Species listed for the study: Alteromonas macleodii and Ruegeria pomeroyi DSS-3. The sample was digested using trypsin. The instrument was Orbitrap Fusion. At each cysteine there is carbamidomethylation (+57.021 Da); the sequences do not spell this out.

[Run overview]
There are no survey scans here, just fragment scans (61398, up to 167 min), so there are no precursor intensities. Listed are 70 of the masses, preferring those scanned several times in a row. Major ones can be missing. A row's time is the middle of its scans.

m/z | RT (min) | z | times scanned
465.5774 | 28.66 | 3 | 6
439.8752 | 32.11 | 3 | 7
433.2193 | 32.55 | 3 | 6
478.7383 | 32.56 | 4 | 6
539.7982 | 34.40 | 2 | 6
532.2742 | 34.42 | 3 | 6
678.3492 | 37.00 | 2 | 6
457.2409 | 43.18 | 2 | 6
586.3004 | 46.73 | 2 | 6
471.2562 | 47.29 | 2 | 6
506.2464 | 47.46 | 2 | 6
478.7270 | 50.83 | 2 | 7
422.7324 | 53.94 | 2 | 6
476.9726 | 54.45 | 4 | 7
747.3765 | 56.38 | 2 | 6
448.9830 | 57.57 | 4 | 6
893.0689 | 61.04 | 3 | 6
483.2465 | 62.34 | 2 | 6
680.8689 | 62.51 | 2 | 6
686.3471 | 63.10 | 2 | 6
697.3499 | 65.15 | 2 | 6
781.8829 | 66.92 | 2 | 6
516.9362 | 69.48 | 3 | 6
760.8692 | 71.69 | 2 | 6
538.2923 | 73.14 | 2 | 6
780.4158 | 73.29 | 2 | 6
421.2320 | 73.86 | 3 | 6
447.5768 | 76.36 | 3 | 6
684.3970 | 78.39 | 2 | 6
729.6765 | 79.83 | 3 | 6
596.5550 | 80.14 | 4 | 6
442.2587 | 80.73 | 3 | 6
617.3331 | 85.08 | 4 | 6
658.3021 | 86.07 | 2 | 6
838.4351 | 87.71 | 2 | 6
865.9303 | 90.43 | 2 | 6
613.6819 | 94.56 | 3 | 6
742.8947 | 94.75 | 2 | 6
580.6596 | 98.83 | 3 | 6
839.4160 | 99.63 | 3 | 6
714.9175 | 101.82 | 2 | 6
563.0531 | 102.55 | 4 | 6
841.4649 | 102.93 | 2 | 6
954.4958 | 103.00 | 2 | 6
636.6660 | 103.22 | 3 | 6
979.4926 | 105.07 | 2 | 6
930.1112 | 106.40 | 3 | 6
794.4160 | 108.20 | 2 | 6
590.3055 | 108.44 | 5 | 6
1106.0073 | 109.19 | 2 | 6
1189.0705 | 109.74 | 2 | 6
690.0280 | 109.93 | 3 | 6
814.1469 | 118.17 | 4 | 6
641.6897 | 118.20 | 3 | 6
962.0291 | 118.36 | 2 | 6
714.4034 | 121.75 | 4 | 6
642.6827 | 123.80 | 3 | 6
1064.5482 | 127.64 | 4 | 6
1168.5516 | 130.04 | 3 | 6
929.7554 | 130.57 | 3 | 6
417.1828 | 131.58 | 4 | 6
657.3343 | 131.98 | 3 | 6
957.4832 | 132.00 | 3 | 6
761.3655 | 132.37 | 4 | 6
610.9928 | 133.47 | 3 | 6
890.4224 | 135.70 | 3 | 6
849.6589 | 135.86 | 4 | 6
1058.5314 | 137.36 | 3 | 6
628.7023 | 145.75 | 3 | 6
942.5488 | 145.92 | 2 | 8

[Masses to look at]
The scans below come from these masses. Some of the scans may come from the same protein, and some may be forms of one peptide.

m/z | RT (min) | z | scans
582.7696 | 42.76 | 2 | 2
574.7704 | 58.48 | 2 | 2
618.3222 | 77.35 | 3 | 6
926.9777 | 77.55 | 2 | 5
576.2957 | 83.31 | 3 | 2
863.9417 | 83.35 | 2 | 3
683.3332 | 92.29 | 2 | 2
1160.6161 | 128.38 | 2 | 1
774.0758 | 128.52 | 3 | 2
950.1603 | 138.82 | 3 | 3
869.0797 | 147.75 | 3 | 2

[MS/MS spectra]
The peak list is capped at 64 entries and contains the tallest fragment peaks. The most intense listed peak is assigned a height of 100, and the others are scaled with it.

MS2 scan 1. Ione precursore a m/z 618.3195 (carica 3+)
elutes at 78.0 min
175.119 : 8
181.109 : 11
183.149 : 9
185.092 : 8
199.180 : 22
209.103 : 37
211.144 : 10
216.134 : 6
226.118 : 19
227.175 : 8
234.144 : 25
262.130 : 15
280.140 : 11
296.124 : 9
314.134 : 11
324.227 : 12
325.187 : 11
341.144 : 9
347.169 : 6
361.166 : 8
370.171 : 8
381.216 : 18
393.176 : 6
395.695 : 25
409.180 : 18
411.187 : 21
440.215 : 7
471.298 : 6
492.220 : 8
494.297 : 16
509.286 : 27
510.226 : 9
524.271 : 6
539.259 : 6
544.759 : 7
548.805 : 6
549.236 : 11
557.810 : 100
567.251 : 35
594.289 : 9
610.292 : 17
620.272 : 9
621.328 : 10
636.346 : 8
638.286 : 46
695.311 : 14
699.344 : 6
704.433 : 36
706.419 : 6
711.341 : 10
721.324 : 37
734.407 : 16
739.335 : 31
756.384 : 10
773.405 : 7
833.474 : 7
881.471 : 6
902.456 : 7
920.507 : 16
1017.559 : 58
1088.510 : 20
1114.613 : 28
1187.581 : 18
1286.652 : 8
What it could be:
1. HAAETGATPPSEPILFSK 0.99
Source protein: Fumarylacetoacetate hydrolase family protein (SPO2435, Q5LQQ3)
Peak labels: a2 181.11, int(PI-CO) 183.15, int(PS) 185.09, b2 209.10, int(PI) 211.14, y2-H2O 216.13, y2 234.14, b3-H2O 262.13, b3 280.14, int(PSE-H2O) 296.12, int(PSE) 314.13, int(PIL) 324.23, b8-H2O^2+ 361.17, b8^2+ 370.17, y3 381.22, b4 409.18, int(PPSE) 411.19, int(PILF) 471.30, b5-H2O 492.22, y4 494.30, y9^2+ 509.29, b5 510.23, int(PSEPI) 524.27, a6 539.26, y10-H2O^2+ 548.81, b6-H2O 549.24, y10^2+ 557.81, b6 567.25, a7 610.29, b7-H2O 620.27, int(PPSEPI) 621.33, b7 638.29, y6 704.43, a8 711.34, b8-H2O 721.32, b8 739.34, y7 833.47, y8 920.51, y9 1017.56, y10 1114.61
Apparently also in the isolation window: ILDPQVVGEEHYQVAR (3+, m/z 618.32): y1 175.12, b2 227.18, y5 636.35, y6 773.41, y9 1088.51, y10 1187.58, y11 1286.65

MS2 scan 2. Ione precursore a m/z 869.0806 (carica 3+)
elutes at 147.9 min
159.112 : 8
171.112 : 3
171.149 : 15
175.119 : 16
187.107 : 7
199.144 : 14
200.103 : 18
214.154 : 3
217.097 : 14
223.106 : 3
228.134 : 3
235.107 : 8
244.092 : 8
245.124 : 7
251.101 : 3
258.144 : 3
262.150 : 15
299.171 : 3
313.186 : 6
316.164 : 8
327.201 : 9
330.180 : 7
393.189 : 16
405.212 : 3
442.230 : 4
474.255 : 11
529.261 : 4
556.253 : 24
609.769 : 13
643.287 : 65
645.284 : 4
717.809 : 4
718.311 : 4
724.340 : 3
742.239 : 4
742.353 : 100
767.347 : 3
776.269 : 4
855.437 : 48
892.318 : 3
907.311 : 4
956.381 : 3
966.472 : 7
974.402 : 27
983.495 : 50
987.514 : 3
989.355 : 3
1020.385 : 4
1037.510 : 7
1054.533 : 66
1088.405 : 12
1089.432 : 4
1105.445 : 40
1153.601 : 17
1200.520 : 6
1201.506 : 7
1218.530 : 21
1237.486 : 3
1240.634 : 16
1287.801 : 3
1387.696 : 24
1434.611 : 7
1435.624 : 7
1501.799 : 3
What it could be:
1. VVQDSNTDDMIFSVAQIVSYMSR 0.99
Source protein: Fumarylacetoacetate hydrolase family protein (SPO2435, Q5LQQ3)
Peak labels: int(SV-CO) 159.11, int(VA) 171.11, a2 171.15, y1 175.12, int(SV) 187.11, b2 199.14, int(AQ) 200.10, int(FS-H2O) 217.10, int(SY-CO) 223.11, int(VQ) 228.13, int(FS) 235.11, int(QD) 244.09, y2-NH3 245.12, int(SY) 251.10, int(SVA) 258.14, y2 262.15, int(VAQ) 299.17, int(AQI) 313.19, b3 327.20, y3 393.19, int(FSVA) 405.21, b4 442.23, b5 529.26, y4 556.25, y5 643.29, y6-H2O 724.34, y6 742.35, y7 855.44, y8-NH3 966.47, b9 974.40, y8 983.50, y9-NH3 1037.51, y9 1054.53, b10 1105.45, y10 1153.60, b11-H2O 1200.52, b11-NH3 1201.51, b11 1218.53, y11 1240.63, y12 1387.70, b13-H2O 1434.61, b13-H2O M+1 1435.62

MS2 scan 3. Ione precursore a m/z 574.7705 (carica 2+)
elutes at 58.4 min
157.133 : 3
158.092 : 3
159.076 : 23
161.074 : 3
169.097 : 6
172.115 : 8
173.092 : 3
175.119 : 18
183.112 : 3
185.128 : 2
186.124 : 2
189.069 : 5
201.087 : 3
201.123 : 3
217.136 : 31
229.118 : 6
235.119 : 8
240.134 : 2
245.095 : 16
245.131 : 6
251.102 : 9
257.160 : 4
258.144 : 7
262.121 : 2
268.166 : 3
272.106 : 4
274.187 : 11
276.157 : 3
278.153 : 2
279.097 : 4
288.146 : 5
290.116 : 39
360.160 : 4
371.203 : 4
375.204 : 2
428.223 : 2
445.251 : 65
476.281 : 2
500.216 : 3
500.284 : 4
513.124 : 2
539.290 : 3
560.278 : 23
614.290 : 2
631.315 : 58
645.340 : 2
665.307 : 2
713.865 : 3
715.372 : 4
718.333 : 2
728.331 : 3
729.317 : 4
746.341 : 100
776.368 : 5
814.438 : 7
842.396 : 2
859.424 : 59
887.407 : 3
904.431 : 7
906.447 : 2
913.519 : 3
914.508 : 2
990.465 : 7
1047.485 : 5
What it could be:
1. TGMLDADGNVR 0.99
Source protein: Fumarylacetoacetate hydrolase family protein (SPO2435, Q5LQQ3)
Peak labels: y1-NH3 158.09, b2 159.08, int(GM-CO) 161.07, y1 175.12, int(GM) 189.07, int(LD-CO) 201.12, int(ML-CO) 217.14, int(LD) 229.12, int(ML) 245.13, y2-NH3 257.16, a3 262.12, b3-H2O 272.11, y2 274.19, b3 290.12, int(MLD) 360.16, y3-NH3 371.20, y4-NH3 428.22, y4 445.25, b5-H2O 500.22, y5 560.28, y6-NH3 614.29, y6 631.32, y7-H2O 728.33, y7-NH3 729.32, y7 746.34, y8-NH3 842.40, y8 859.42, y9 990.47, y10 1047.49
Apparently also in the isolation window: HPAVMEAAVVARPDEK (3+, m/z 573.97): b2 235.12, y2 276.16, b6 665.31, y6 715.37, y7 814.44, b9 906.45

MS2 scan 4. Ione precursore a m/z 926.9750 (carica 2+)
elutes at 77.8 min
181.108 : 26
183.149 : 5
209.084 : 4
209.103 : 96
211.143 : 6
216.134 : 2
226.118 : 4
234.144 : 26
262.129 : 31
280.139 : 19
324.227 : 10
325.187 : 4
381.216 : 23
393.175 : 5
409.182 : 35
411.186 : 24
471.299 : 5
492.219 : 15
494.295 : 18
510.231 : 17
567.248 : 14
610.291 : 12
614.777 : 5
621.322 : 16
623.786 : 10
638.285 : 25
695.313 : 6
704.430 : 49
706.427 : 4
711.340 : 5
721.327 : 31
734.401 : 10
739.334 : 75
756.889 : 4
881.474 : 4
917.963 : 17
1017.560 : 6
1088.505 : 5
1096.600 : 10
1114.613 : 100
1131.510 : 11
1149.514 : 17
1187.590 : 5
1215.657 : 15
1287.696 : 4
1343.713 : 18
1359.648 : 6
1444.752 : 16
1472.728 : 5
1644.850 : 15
The same neutral mass as scan 1, in a different charge state and at about the same time. Recurring here: that scan's b7, b8, y2, y3, y4, y6, y9 and y10.
What it could be:
1. HAAETGATPPSEPILFSK 0.99
Source protein: Fumarylacetoacetate hydrolase family protein (SPO2435, Q5LQQ3)
Peak labels: a2 181.11, int(PI-CO) 183.15, b2 209.10, int(PI) 211.14, y2-H2O 216.13, y2 234.14, b3-H2O 262.13, b3 280.14, int(PIL) 324.23, y3 381.22, b4 409.18, int(PPSE) 411.19, b5-H2O 492.22, y4 494.30, b5 510.23, b6 567.25, a7 610.29, b13-H2O^2+ 614.78, int(PPSEPI) 621.32, b13^2+ 623.79, b7 638.29, y6 704.43, a8 711.34, b8-H2O 721.33, b8 739.33, parent-H2O^2+ 917.96, y9 1017.56, y10-H2O 1096.60, y10 1114.61, b12-H2O 1131.51, b12 1149.51, y11 1215.66, y13 1343.71, b14 1359.65, y14 1444.75, b15 1472.73, y16 1644.85

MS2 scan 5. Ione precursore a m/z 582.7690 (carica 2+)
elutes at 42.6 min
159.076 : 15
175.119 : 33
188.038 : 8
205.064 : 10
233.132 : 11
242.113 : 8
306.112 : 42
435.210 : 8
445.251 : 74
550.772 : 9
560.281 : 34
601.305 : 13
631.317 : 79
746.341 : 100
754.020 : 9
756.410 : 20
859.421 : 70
Relative to scan 3, the neutral mass is about 16.00 Da heavier. The peaks in common include that scan's b2, y1, y4, y5, y6, y7 and y8. Shifted by that mass: that scan's b3 to 306.11.
What it could be:
1. TGM(ox)LDADGNVR 0.99
Source protein: Fumarylacetoacetate hydrolase family protein (SPO2435, Q5LQQ3)
Peak labels: b2 159.08, y1 175.12, int(GM(ox)) 205.06, b3-CH4SO 242.11, b3 306.11, y4 445.25, parent-CH4SO^2+ 550.77, y5 560.28, y6 631.32, y7 746.34, y8 859.42

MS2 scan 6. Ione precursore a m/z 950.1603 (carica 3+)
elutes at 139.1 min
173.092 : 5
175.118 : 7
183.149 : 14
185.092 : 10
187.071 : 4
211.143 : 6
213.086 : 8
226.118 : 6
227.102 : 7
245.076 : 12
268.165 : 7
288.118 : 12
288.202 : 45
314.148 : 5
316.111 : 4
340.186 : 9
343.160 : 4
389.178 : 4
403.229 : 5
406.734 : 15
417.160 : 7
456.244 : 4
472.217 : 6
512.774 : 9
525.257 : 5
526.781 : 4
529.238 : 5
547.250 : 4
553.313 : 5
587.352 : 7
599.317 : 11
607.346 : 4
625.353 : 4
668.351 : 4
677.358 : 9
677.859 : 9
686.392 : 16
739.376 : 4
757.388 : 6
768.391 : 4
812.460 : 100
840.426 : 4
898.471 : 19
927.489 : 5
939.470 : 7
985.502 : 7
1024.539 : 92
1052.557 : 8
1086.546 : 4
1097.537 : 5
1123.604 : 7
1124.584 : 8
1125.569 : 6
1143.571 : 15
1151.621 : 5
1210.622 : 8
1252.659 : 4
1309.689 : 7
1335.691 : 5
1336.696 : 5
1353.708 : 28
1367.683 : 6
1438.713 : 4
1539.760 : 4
What it could be:
1. SAPSFGPIGPWLVTADEVPDPQALDLR 0.90
Source protein: Fumarylacetoacetate hydrolase family protein (SPO2435, Q5LQQ3)
Peak labels: y1 175.12, int(PI-CO) 183.15, int(PS) 185.09, int(AD) 187.07, int(PI) 211.14, int(PD) 213.09, int(PQ) 226.12, int(DE) 245.08, int(GPI) 268.17, int(TAD) 288.12, y2 288.20, int(ADE) 316.11, b4 343.16, int(PSFG) 389.18, y3 403.23, y7^2+ 406.73, int(TADE) 417.16, b5-H2O 472.22, y9^2+ 512.77, b6-H2O 529.24, b6 547.25, y5 587.35, int(PSFGPI) 599.32, b8-H2O 739.38, b8 757.39, y7 812.46, y8 927.49, y9 1024.54, b11 1097.54, y10 1123.60, b12 1210.62, y11 1252.66, b13 1309.69, y25-H2O^2+ 1336.70, y12 1367.68, y13 1438.71, y14 1539.76
Apparently also in the isolation window: TAPEILWELGADVVPIGTSPDGLNINR (3+, m/z 949.84): b2 173.09, b6 625.35, y6 686.39, y8 898.47, y9 985.50, y10 1086.55, y11 1143.57, y13 1353.71

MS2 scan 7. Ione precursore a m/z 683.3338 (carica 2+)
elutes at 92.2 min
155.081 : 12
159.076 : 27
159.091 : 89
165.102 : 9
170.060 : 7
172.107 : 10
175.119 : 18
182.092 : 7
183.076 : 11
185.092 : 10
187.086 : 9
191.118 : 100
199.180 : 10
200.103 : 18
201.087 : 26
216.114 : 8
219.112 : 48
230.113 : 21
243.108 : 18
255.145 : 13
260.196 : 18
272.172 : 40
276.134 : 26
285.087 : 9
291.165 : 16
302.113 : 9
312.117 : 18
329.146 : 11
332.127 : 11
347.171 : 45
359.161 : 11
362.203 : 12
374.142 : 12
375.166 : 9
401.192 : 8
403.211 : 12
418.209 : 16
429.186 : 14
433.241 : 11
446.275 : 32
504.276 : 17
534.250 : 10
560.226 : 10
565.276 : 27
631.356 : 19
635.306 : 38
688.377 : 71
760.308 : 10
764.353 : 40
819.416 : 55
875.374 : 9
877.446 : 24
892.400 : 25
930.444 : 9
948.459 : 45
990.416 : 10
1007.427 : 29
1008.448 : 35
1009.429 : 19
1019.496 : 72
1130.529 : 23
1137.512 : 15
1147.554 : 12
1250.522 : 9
What it could be:
1. AFQAEMGGQWIK 0.99
Source protein: Fumarylacetoacetate hydrolase family protein (SPO2435, Q5LQQ3)
Peak labels: Imm-W 159.09, int(QA-CO) 172.11, int(AE-H2O) 183.08, a2 191.12, int(QA) 200.10, int(AE) 201.09, b2 219.11, int(GGQ) 243.11, y2 260.20, int(FQ) 276.13, int(QAE) 329.15, int(AEM) 332.13, b3 347.17, b4 418.21, int(GGQW) 429.19, y3 446.28, y10-H2O^2+ 565.28, y5 631.36, y6 688.38, y7 819.42, y8-H2O 930.44, y8 948.46, y9 1019.50, y10-NH3 1130.53, y10 1147.55
Apparently also in the isolation window: LGWDQETMMPR (2+, m/z 682.31): y1 175.12, y2 272.17, y3 403.21, y4 534.25, y7 892.40, y8 1007.43, y10 1250.52

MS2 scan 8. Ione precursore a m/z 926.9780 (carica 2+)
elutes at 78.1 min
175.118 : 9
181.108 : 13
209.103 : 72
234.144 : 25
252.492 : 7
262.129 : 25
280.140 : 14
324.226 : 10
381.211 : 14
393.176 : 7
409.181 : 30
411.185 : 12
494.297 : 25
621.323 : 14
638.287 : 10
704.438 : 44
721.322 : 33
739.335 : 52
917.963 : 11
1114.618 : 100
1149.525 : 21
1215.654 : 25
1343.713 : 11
The same neutral mass as scan 1, in a different charge state and at about the same time. Shared peaks include scan 1's b4, b7, b8, y2, y3, y4, y6 and y10.
What it could be:
1. HAAETGATPPSEPILFSK 0.99
Source protein: Fumarylacetoacetate hydrolase family protein (SPO2435, Q5LQQ3)
Peak labels: a2 181.11, b2 209.10, y2 234.14, b3-H2O 262.13, b3 280.14, int(PIL) 324.23, y3 381.21, b4 409.18, int(PPSE) 411.19, y4 494.30, int(PPSEPI) 621.32, b7 638.29, y6 704.44, b8-H2O 721.32, b8 739.34, parent-H2O^2+ 917.96, y10 1114.62, b12 1149.53, y11 1215.65, y13 1343.71

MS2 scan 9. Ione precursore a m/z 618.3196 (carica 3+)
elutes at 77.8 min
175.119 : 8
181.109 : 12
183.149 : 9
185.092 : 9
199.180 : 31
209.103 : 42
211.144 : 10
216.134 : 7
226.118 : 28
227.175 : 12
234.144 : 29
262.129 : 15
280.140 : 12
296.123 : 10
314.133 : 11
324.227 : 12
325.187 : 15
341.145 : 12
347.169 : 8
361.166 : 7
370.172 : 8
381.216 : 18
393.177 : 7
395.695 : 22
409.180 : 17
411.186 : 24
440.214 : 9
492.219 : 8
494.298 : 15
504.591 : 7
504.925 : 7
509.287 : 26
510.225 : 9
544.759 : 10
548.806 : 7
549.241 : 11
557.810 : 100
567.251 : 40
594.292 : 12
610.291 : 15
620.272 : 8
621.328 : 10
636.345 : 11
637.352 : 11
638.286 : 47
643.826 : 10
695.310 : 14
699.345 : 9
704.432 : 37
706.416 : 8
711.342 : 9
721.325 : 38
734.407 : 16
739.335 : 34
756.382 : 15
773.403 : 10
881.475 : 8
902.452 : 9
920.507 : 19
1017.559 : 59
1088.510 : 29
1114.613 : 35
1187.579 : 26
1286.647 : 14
Same precursor as scan 1 and at about the same time. The peaks in common include that scan's y3, y4, y6, y8, y9, y9^2+, y10 and y10^2+.
What it could be:
1. HAAETGATPPSEPILFSK 0.99
Source protein: Fumarylacetoacetate hydrolase family protein (SPO2435, Q5LQQ3)
Peak labels: a2 181.11, int(PI-CO) 183.15, int(PS) 185.09, b2 209.10, int(PI) 211.14, y2-H2O 216.13, y2 234.14, b3-H2O 262.13, b3 280.14, int(PSE-H2O) 296.12, int(PSE) 314.13, int(PIL) 324.23, b8-H2O^2+ 361.17, b8^2+ 370.17, y3 381.22, b4 409.18, int(PPSE) 411.19, b5-H2O 492.22, y4 494.30, y9^2+ 509.29, b5 510.23, y10-H2O^2+ 548.81, b6-H2O 549.24, y10^2+ 557.81, b6 567.25, a7 610.29, b7-H2O 620.27, int(PPSEPI) 621.33, int(PSEPIL) 637.35, b7 638.29, y6 704.43, a8 711.34, b8-H2O 721.33, b8 739.34, y8 920.51, y9 1017.56, y10 1114.61
Apparently also in the isolation window: ILDPQVVGEEHYQVAR (3+, m/z 618.32): y1 175.12, b2 227.18, y5 636.35, y6 773.40, y7 902.45, y9 1088.51, y10 1187.58, y11 1286.65

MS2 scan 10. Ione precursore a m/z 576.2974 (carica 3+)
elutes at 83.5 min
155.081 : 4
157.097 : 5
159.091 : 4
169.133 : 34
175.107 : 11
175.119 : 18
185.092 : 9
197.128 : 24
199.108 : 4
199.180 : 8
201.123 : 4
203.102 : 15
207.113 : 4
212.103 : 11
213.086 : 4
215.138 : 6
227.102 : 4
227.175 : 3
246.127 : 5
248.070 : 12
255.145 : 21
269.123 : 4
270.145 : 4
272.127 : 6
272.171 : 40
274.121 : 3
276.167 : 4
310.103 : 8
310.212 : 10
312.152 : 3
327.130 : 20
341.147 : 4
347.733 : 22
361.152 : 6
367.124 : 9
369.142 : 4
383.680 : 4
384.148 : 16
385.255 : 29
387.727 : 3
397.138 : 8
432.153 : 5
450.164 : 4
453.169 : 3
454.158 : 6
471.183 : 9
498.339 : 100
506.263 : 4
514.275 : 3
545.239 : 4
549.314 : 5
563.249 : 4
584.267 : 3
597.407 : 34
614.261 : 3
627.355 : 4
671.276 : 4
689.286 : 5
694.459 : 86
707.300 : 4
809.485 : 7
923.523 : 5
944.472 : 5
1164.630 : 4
What it could be:
1. TTSCLSGPNDPVIIPR 0.99
Source protein: Fumarylacetoacetate hydrolase family protein (SPO2435, Q5LQQ3)
Peak labels: int(GP) 155.08, int(PV-CO) 169.13, a2 175.11, y1 175.12, b2-H2O 185.09, int(PV) 197.13, int(II-CO) 199.18, int(LS) 201.12, b2 203.10, int(PN) 212.10, int(DP) 213.09, int(II) 227.18, int(CL-CO) 246.13, int(SC) 248.07, y2-NH3 255.15, int(GPN) 269.12, b3-H2O 272.13, y2 272.17, int(CL) 274.12, int(PVI) 310.21, int(DPV) 312.15, int(PND) 327.13, y6^2+ 347.73, int(SCL) 361.15, int(GPND) 384.15, y3 385.26, b4-H2O 432.15, b4 450.16, y4 498.34, b5-H2O 545.24, b5 563.25, y5 597.41, b7-H2O 689.29, y6 694.46, b7 707.30, y7 809.49, y8 923.52, y11 1164.63

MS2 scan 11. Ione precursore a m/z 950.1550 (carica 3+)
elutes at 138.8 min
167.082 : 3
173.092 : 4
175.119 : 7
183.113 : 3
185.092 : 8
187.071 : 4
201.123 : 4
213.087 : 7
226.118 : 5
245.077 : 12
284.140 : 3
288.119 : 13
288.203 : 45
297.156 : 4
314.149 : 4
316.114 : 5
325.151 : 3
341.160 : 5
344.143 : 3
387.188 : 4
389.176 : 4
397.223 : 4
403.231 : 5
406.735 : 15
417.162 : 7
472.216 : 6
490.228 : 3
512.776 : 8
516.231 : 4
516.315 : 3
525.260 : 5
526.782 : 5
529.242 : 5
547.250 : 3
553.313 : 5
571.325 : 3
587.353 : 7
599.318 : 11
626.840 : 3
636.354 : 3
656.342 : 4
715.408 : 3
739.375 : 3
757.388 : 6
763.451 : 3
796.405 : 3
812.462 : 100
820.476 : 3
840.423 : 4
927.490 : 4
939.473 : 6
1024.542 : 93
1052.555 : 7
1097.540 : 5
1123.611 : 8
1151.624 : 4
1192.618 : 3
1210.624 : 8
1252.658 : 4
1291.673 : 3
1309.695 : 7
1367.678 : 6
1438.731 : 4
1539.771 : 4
Same precursor as scan 6 and at about the same time. Shared peaks include that scan's y7^2+, y8, y9, y9^2+, y10, y11, y12 and y14.
What it could be:
1. SAPSFGPIGPWLVTADEVPDPQALDLR 0.99
Source protein: Fumarylacetoacetate hydrolase family protein (SPO2435, Q5LQQ3)
Peak labels: int(PS-H2O) 167.08, int(TA) 173.09, y1 175.12, int(VT-H2O) 183.11, int(PS) 185.09, int(AD) 187.07, int(VT) 201.12, int(PD) 213.09, int(PQ) 226.12, int(DE) 245.08, int(PW) 284.14, int(TAD) 288.12, y2 288.20, int(PQA) 297.16, int(ADE) 316.11, b4-H2O 325.15, int(GPW) 341.16, int(DEV) 344.14, int(VTAD) 387.19, int(PWL) 397.22, y3 403.23, y7^2+ 406.74, int(TADE) 417.16, b5-H2O 472.22, b5 490.23, y9^2+ 512.78, y4 516.32, b6-H2O 529.24, b6 547.25, y5 587.35, int(PSFGPI) 599.32, y6 715.41, b8-H2O 739.38, b8 757.39, b9-H2O 796.41, y7 812.46, y8 927.49, y9 1024.54, b11 1097.54, y10 1123.61, b12-H2O 1192.62, b12 1210.62, y11 1252.66, b13-H2O 1291.67, b13 1309.70, y12 1367.68, y14 1539.77

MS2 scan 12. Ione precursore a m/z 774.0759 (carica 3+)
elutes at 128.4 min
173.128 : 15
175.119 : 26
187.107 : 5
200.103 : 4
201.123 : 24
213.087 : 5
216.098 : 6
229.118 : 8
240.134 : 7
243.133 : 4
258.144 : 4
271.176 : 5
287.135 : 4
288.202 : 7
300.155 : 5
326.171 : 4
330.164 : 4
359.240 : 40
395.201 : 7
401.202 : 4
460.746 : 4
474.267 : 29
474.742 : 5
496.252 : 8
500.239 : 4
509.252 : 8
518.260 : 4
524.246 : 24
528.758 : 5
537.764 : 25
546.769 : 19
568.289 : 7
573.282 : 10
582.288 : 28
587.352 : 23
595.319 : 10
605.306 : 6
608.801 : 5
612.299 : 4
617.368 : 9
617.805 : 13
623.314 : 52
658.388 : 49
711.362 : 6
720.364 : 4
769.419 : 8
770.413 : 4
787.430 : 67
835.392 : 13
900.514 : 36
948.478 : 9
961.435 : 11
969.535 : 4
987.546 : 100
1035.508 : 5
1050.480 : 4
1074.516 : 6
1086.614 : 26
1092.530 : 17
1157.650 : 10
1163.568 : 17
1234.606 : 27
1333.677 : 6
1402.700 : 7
What it could be:
1. DLSAHVPDLSGAAVSIEALDALR 0.99
Source protein: Fumarylacetoacetate hydrolase family protein (SPO2435, Q5LQQ3)
Peak labels: y1 175.12, int(VS) 187.11, int(GAA) 200.10, a2 201.12, int(PD) 213.09, int(SGA) 216.10, b2 229.12, int(LSG-H2O) 240.13, int(IE) 243.13, int(LSG) 258.14, y2-NH3 271.18, int(SGAA) 287.14, y2 288.20, int(ALD) 300.16, int(PDL) 326.17, int(SIE) 330.16, y3 359.24, int(SAHV) 395.20, int(SIEA) 401.20, y4 474.27, b9^2+ 474.74, a5 496.25, b10-H2O^2+ 509.25, b10^2+ 518.26, b5 524.25, b11-H2O^2+ 537.76, b11^2+ 546.77, b12-H2O^2+ 573.28, b12^2+ 582.29, y5 587.35, a6 595.32, b6-H2O 605.31, b13-H2O^2+ 608.80, b13^2+ 617.81, b6 623.31, y6 658.39, b7 720.36, y7-H2O 769.42, y7 787.43, b8 835.39, y8 900.51, b9 948.48, y9-H2O 969.54, y9 987.55, b10 1035.51, b11-H2O 1074.52, y10 1086.61, b11 1092.53, y11 1157.65, b12 1163.57, b13 1234.61, b14 1333.68, b15-H2O 1402.70

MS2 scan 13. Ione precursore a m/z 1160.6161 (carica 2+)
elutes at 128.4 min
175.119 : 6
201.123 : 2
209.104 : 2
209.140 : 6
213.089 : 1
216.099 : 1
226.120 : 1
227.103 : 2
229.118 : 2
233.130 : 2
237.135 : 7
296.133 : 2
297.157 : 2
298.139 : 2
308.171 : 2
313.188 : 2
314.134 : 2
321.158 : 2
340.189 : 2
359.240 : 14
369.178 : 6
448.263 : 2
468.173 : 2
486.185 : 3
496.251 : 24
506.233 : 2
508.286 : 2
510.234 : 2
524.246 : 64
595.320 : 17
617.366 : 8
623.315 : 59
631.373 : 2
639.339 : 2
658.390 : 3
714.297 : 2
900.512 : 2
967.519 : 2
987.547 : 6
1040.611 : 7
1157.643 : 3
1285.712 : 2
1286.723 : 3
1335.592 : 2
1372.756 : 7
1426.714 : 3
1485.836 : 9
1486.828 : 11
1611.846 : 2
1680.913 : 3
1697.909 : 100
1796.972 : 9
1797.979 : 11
The same neutral mass as scan 12, at another charge and at about the same time. Shared peaks include that scan's b5, b6, y1, y3, y6, y8, y9 and y11.
What it could be:
1. DLSAHVPDLSGAAVSIEALDALR 0.90
Source protein: Fumarylacetoacetate hydrolase family protein (SPO2435, Q5LQQ3)
Peak labels: y1 175.12, a2 201.12, int(AH) 209.10, int(HV-CO) 209.14, int(PD) 213.09, int(SGA) 216.10, b2 229.12, int(HV) 237.14, int(SAH) 296.13, b3-H2O 298.14, int(AHV) 308.17, y3 359.24, b4-H2O 369.18, a5 496.25, b5-H2O 506.23, b5 524.25, a6 595.32, b6 623.32, y6 658.39, y8 900.51, y19^2+ 967.52, y9 987.55, y11 1157.64, y13 1285.71, y13 M+1 1286.72, y14 1372.76, y15 1485.84, y15 M+1 1486.83, y17 1697.91, y18 1796.97, y18 M+1 1797.98

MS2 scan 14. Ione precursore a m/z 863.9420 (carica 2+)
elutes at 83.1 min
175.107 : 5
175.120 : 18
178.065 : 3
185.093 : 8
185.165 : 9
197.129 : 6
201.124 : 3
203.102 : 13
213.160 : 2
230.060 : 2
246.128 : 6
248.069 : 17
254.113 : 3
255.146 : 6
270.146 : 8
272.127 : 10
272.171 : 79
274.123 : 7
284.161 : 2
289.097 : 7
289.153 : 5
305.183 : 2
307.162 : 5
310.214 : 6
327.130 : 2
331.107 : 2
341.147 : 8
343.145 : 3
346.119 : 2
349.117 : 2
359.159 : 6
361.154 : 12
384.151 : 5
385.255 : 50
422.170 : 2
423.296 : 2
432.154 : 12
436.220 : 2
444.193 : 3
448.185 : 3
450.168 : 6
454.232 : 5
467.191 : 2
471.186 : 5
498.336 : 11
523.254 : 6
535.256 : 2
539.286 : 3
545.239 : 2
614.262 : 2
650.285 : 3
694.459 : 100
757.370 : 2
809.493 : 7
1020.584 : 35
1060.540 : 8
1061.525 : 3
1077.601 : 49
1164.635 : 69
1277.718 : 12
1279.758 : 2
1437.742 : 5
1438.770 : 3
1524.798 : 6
Same neutral mass as scan 10, at another charge and at about the same time. The peaks in common include that scan's b4, y1, y2, y3, y4, y6, y7 and y11.
What it could be:
1. TTSCLSGPNDPVIIPR 0.99
Source protein: Fumarylacetoacetate hydrolase family protein (SPO2435, Q5LQQ3)
Peak labels: a2 175.11, y1 175.12, b2-H2O 185.09, int(VI-CO) 185.17, int(PV) 197.13, int(LS) 201.12, b2 203.10, int(VI) 213.16, int(SC-H2O) 230.06, int(CL-CO) 246.13, int(SC) 248.07, y2-NH3 255.15, b3-H2O 272.13, y2 272.17, int(CL) 274.12, int(PVI) 310.21, int(PND) 327.13, int(TSC-H2O) 331.11, int(SCL-H2O) 343.15, int(TSC) 349.12, int(SCL) 361.15, int(GPND) 384.15, y3 385.26, a4 422.17, int(PVII) 423.30, b4-H2O 432.15, int(SCLS) 448.19, b4 450.17, y4 498.34, int(PNDPV) 523.25, b5-H2O 545.24, b6 650.29, y6 694.46, y7 809.49, y9 1020.58, y10 1077.60, y11 1164.64, y12 1277.72, y13 1437.74, y14 1524.80

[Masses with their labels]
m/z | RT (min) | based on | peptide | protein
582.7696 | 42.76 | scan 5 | TGM(ox)LDADGNVR | Fumarylacetoacetate hydrolase family protein (Q5LQQ3)
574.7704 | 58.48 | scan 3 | TGMLDADGNVR | Fumarylacetoacetate hydrolase family protein (Q5LQQ3)
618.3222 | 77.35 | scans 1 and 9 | HAAETGATPPSEPILFSK | Fumarylacetoacetate hydrolase family protein (Q5LQQ3)
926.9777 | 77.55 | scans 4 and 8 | HAAETGATPPSEPILFSK | Fumarylacetoacetate hydrolase family protein (Q5LQQ3)
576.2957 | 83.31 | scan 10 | TTSCLSGPNDPVIIPR | Fumarylacetoacetate hydrolase family protein (Q5LQQ3)
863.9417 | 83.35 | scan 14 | TTSCLSGPNDPVIIPR | Fumarylacetoacetate hydrolase family protein (Q5LQQ3)
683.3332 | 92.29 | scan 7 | AFQAEMGGQWIK | Fumarylacetoacetate hydrolase family protein (Q5LQQ3)
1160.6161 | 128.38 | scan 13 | DLSAHVPDLSGAAVSIEALDALR | Fumarylacetoacetate hydrolase family protein (Q5LQQ3)
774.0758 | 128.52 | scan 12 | DLSAHVPDLSGAAVSIEALDALR | Fumarylacetoacetate hydrolase family protein (Q5LQQ3)
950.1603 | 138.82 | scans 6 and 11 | SAPSFGPIGPWLVTADEVPDPQALDLR | Fumarylacetoacetate hydrolase family protein (Q5LQQ3)
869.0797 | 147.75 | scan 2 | VVQDSNTDDMIFSVAQIVSYMSR | Fumarylacetoacetate hydrolase family protein (Q5LQQ3)

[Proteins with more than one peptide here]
- Scans 1, 2, 3, 4, 5, 6, 7, 8, 9, 10, 11, 12, 13 and 14: 7 peptides of Fumarylacetoacetate hydrolase family protein (SPO2435, Q5LQQ3). These scans cover residues 14-47, 83-116, 160-171, 174-200 and 207-229 of its 281 residues.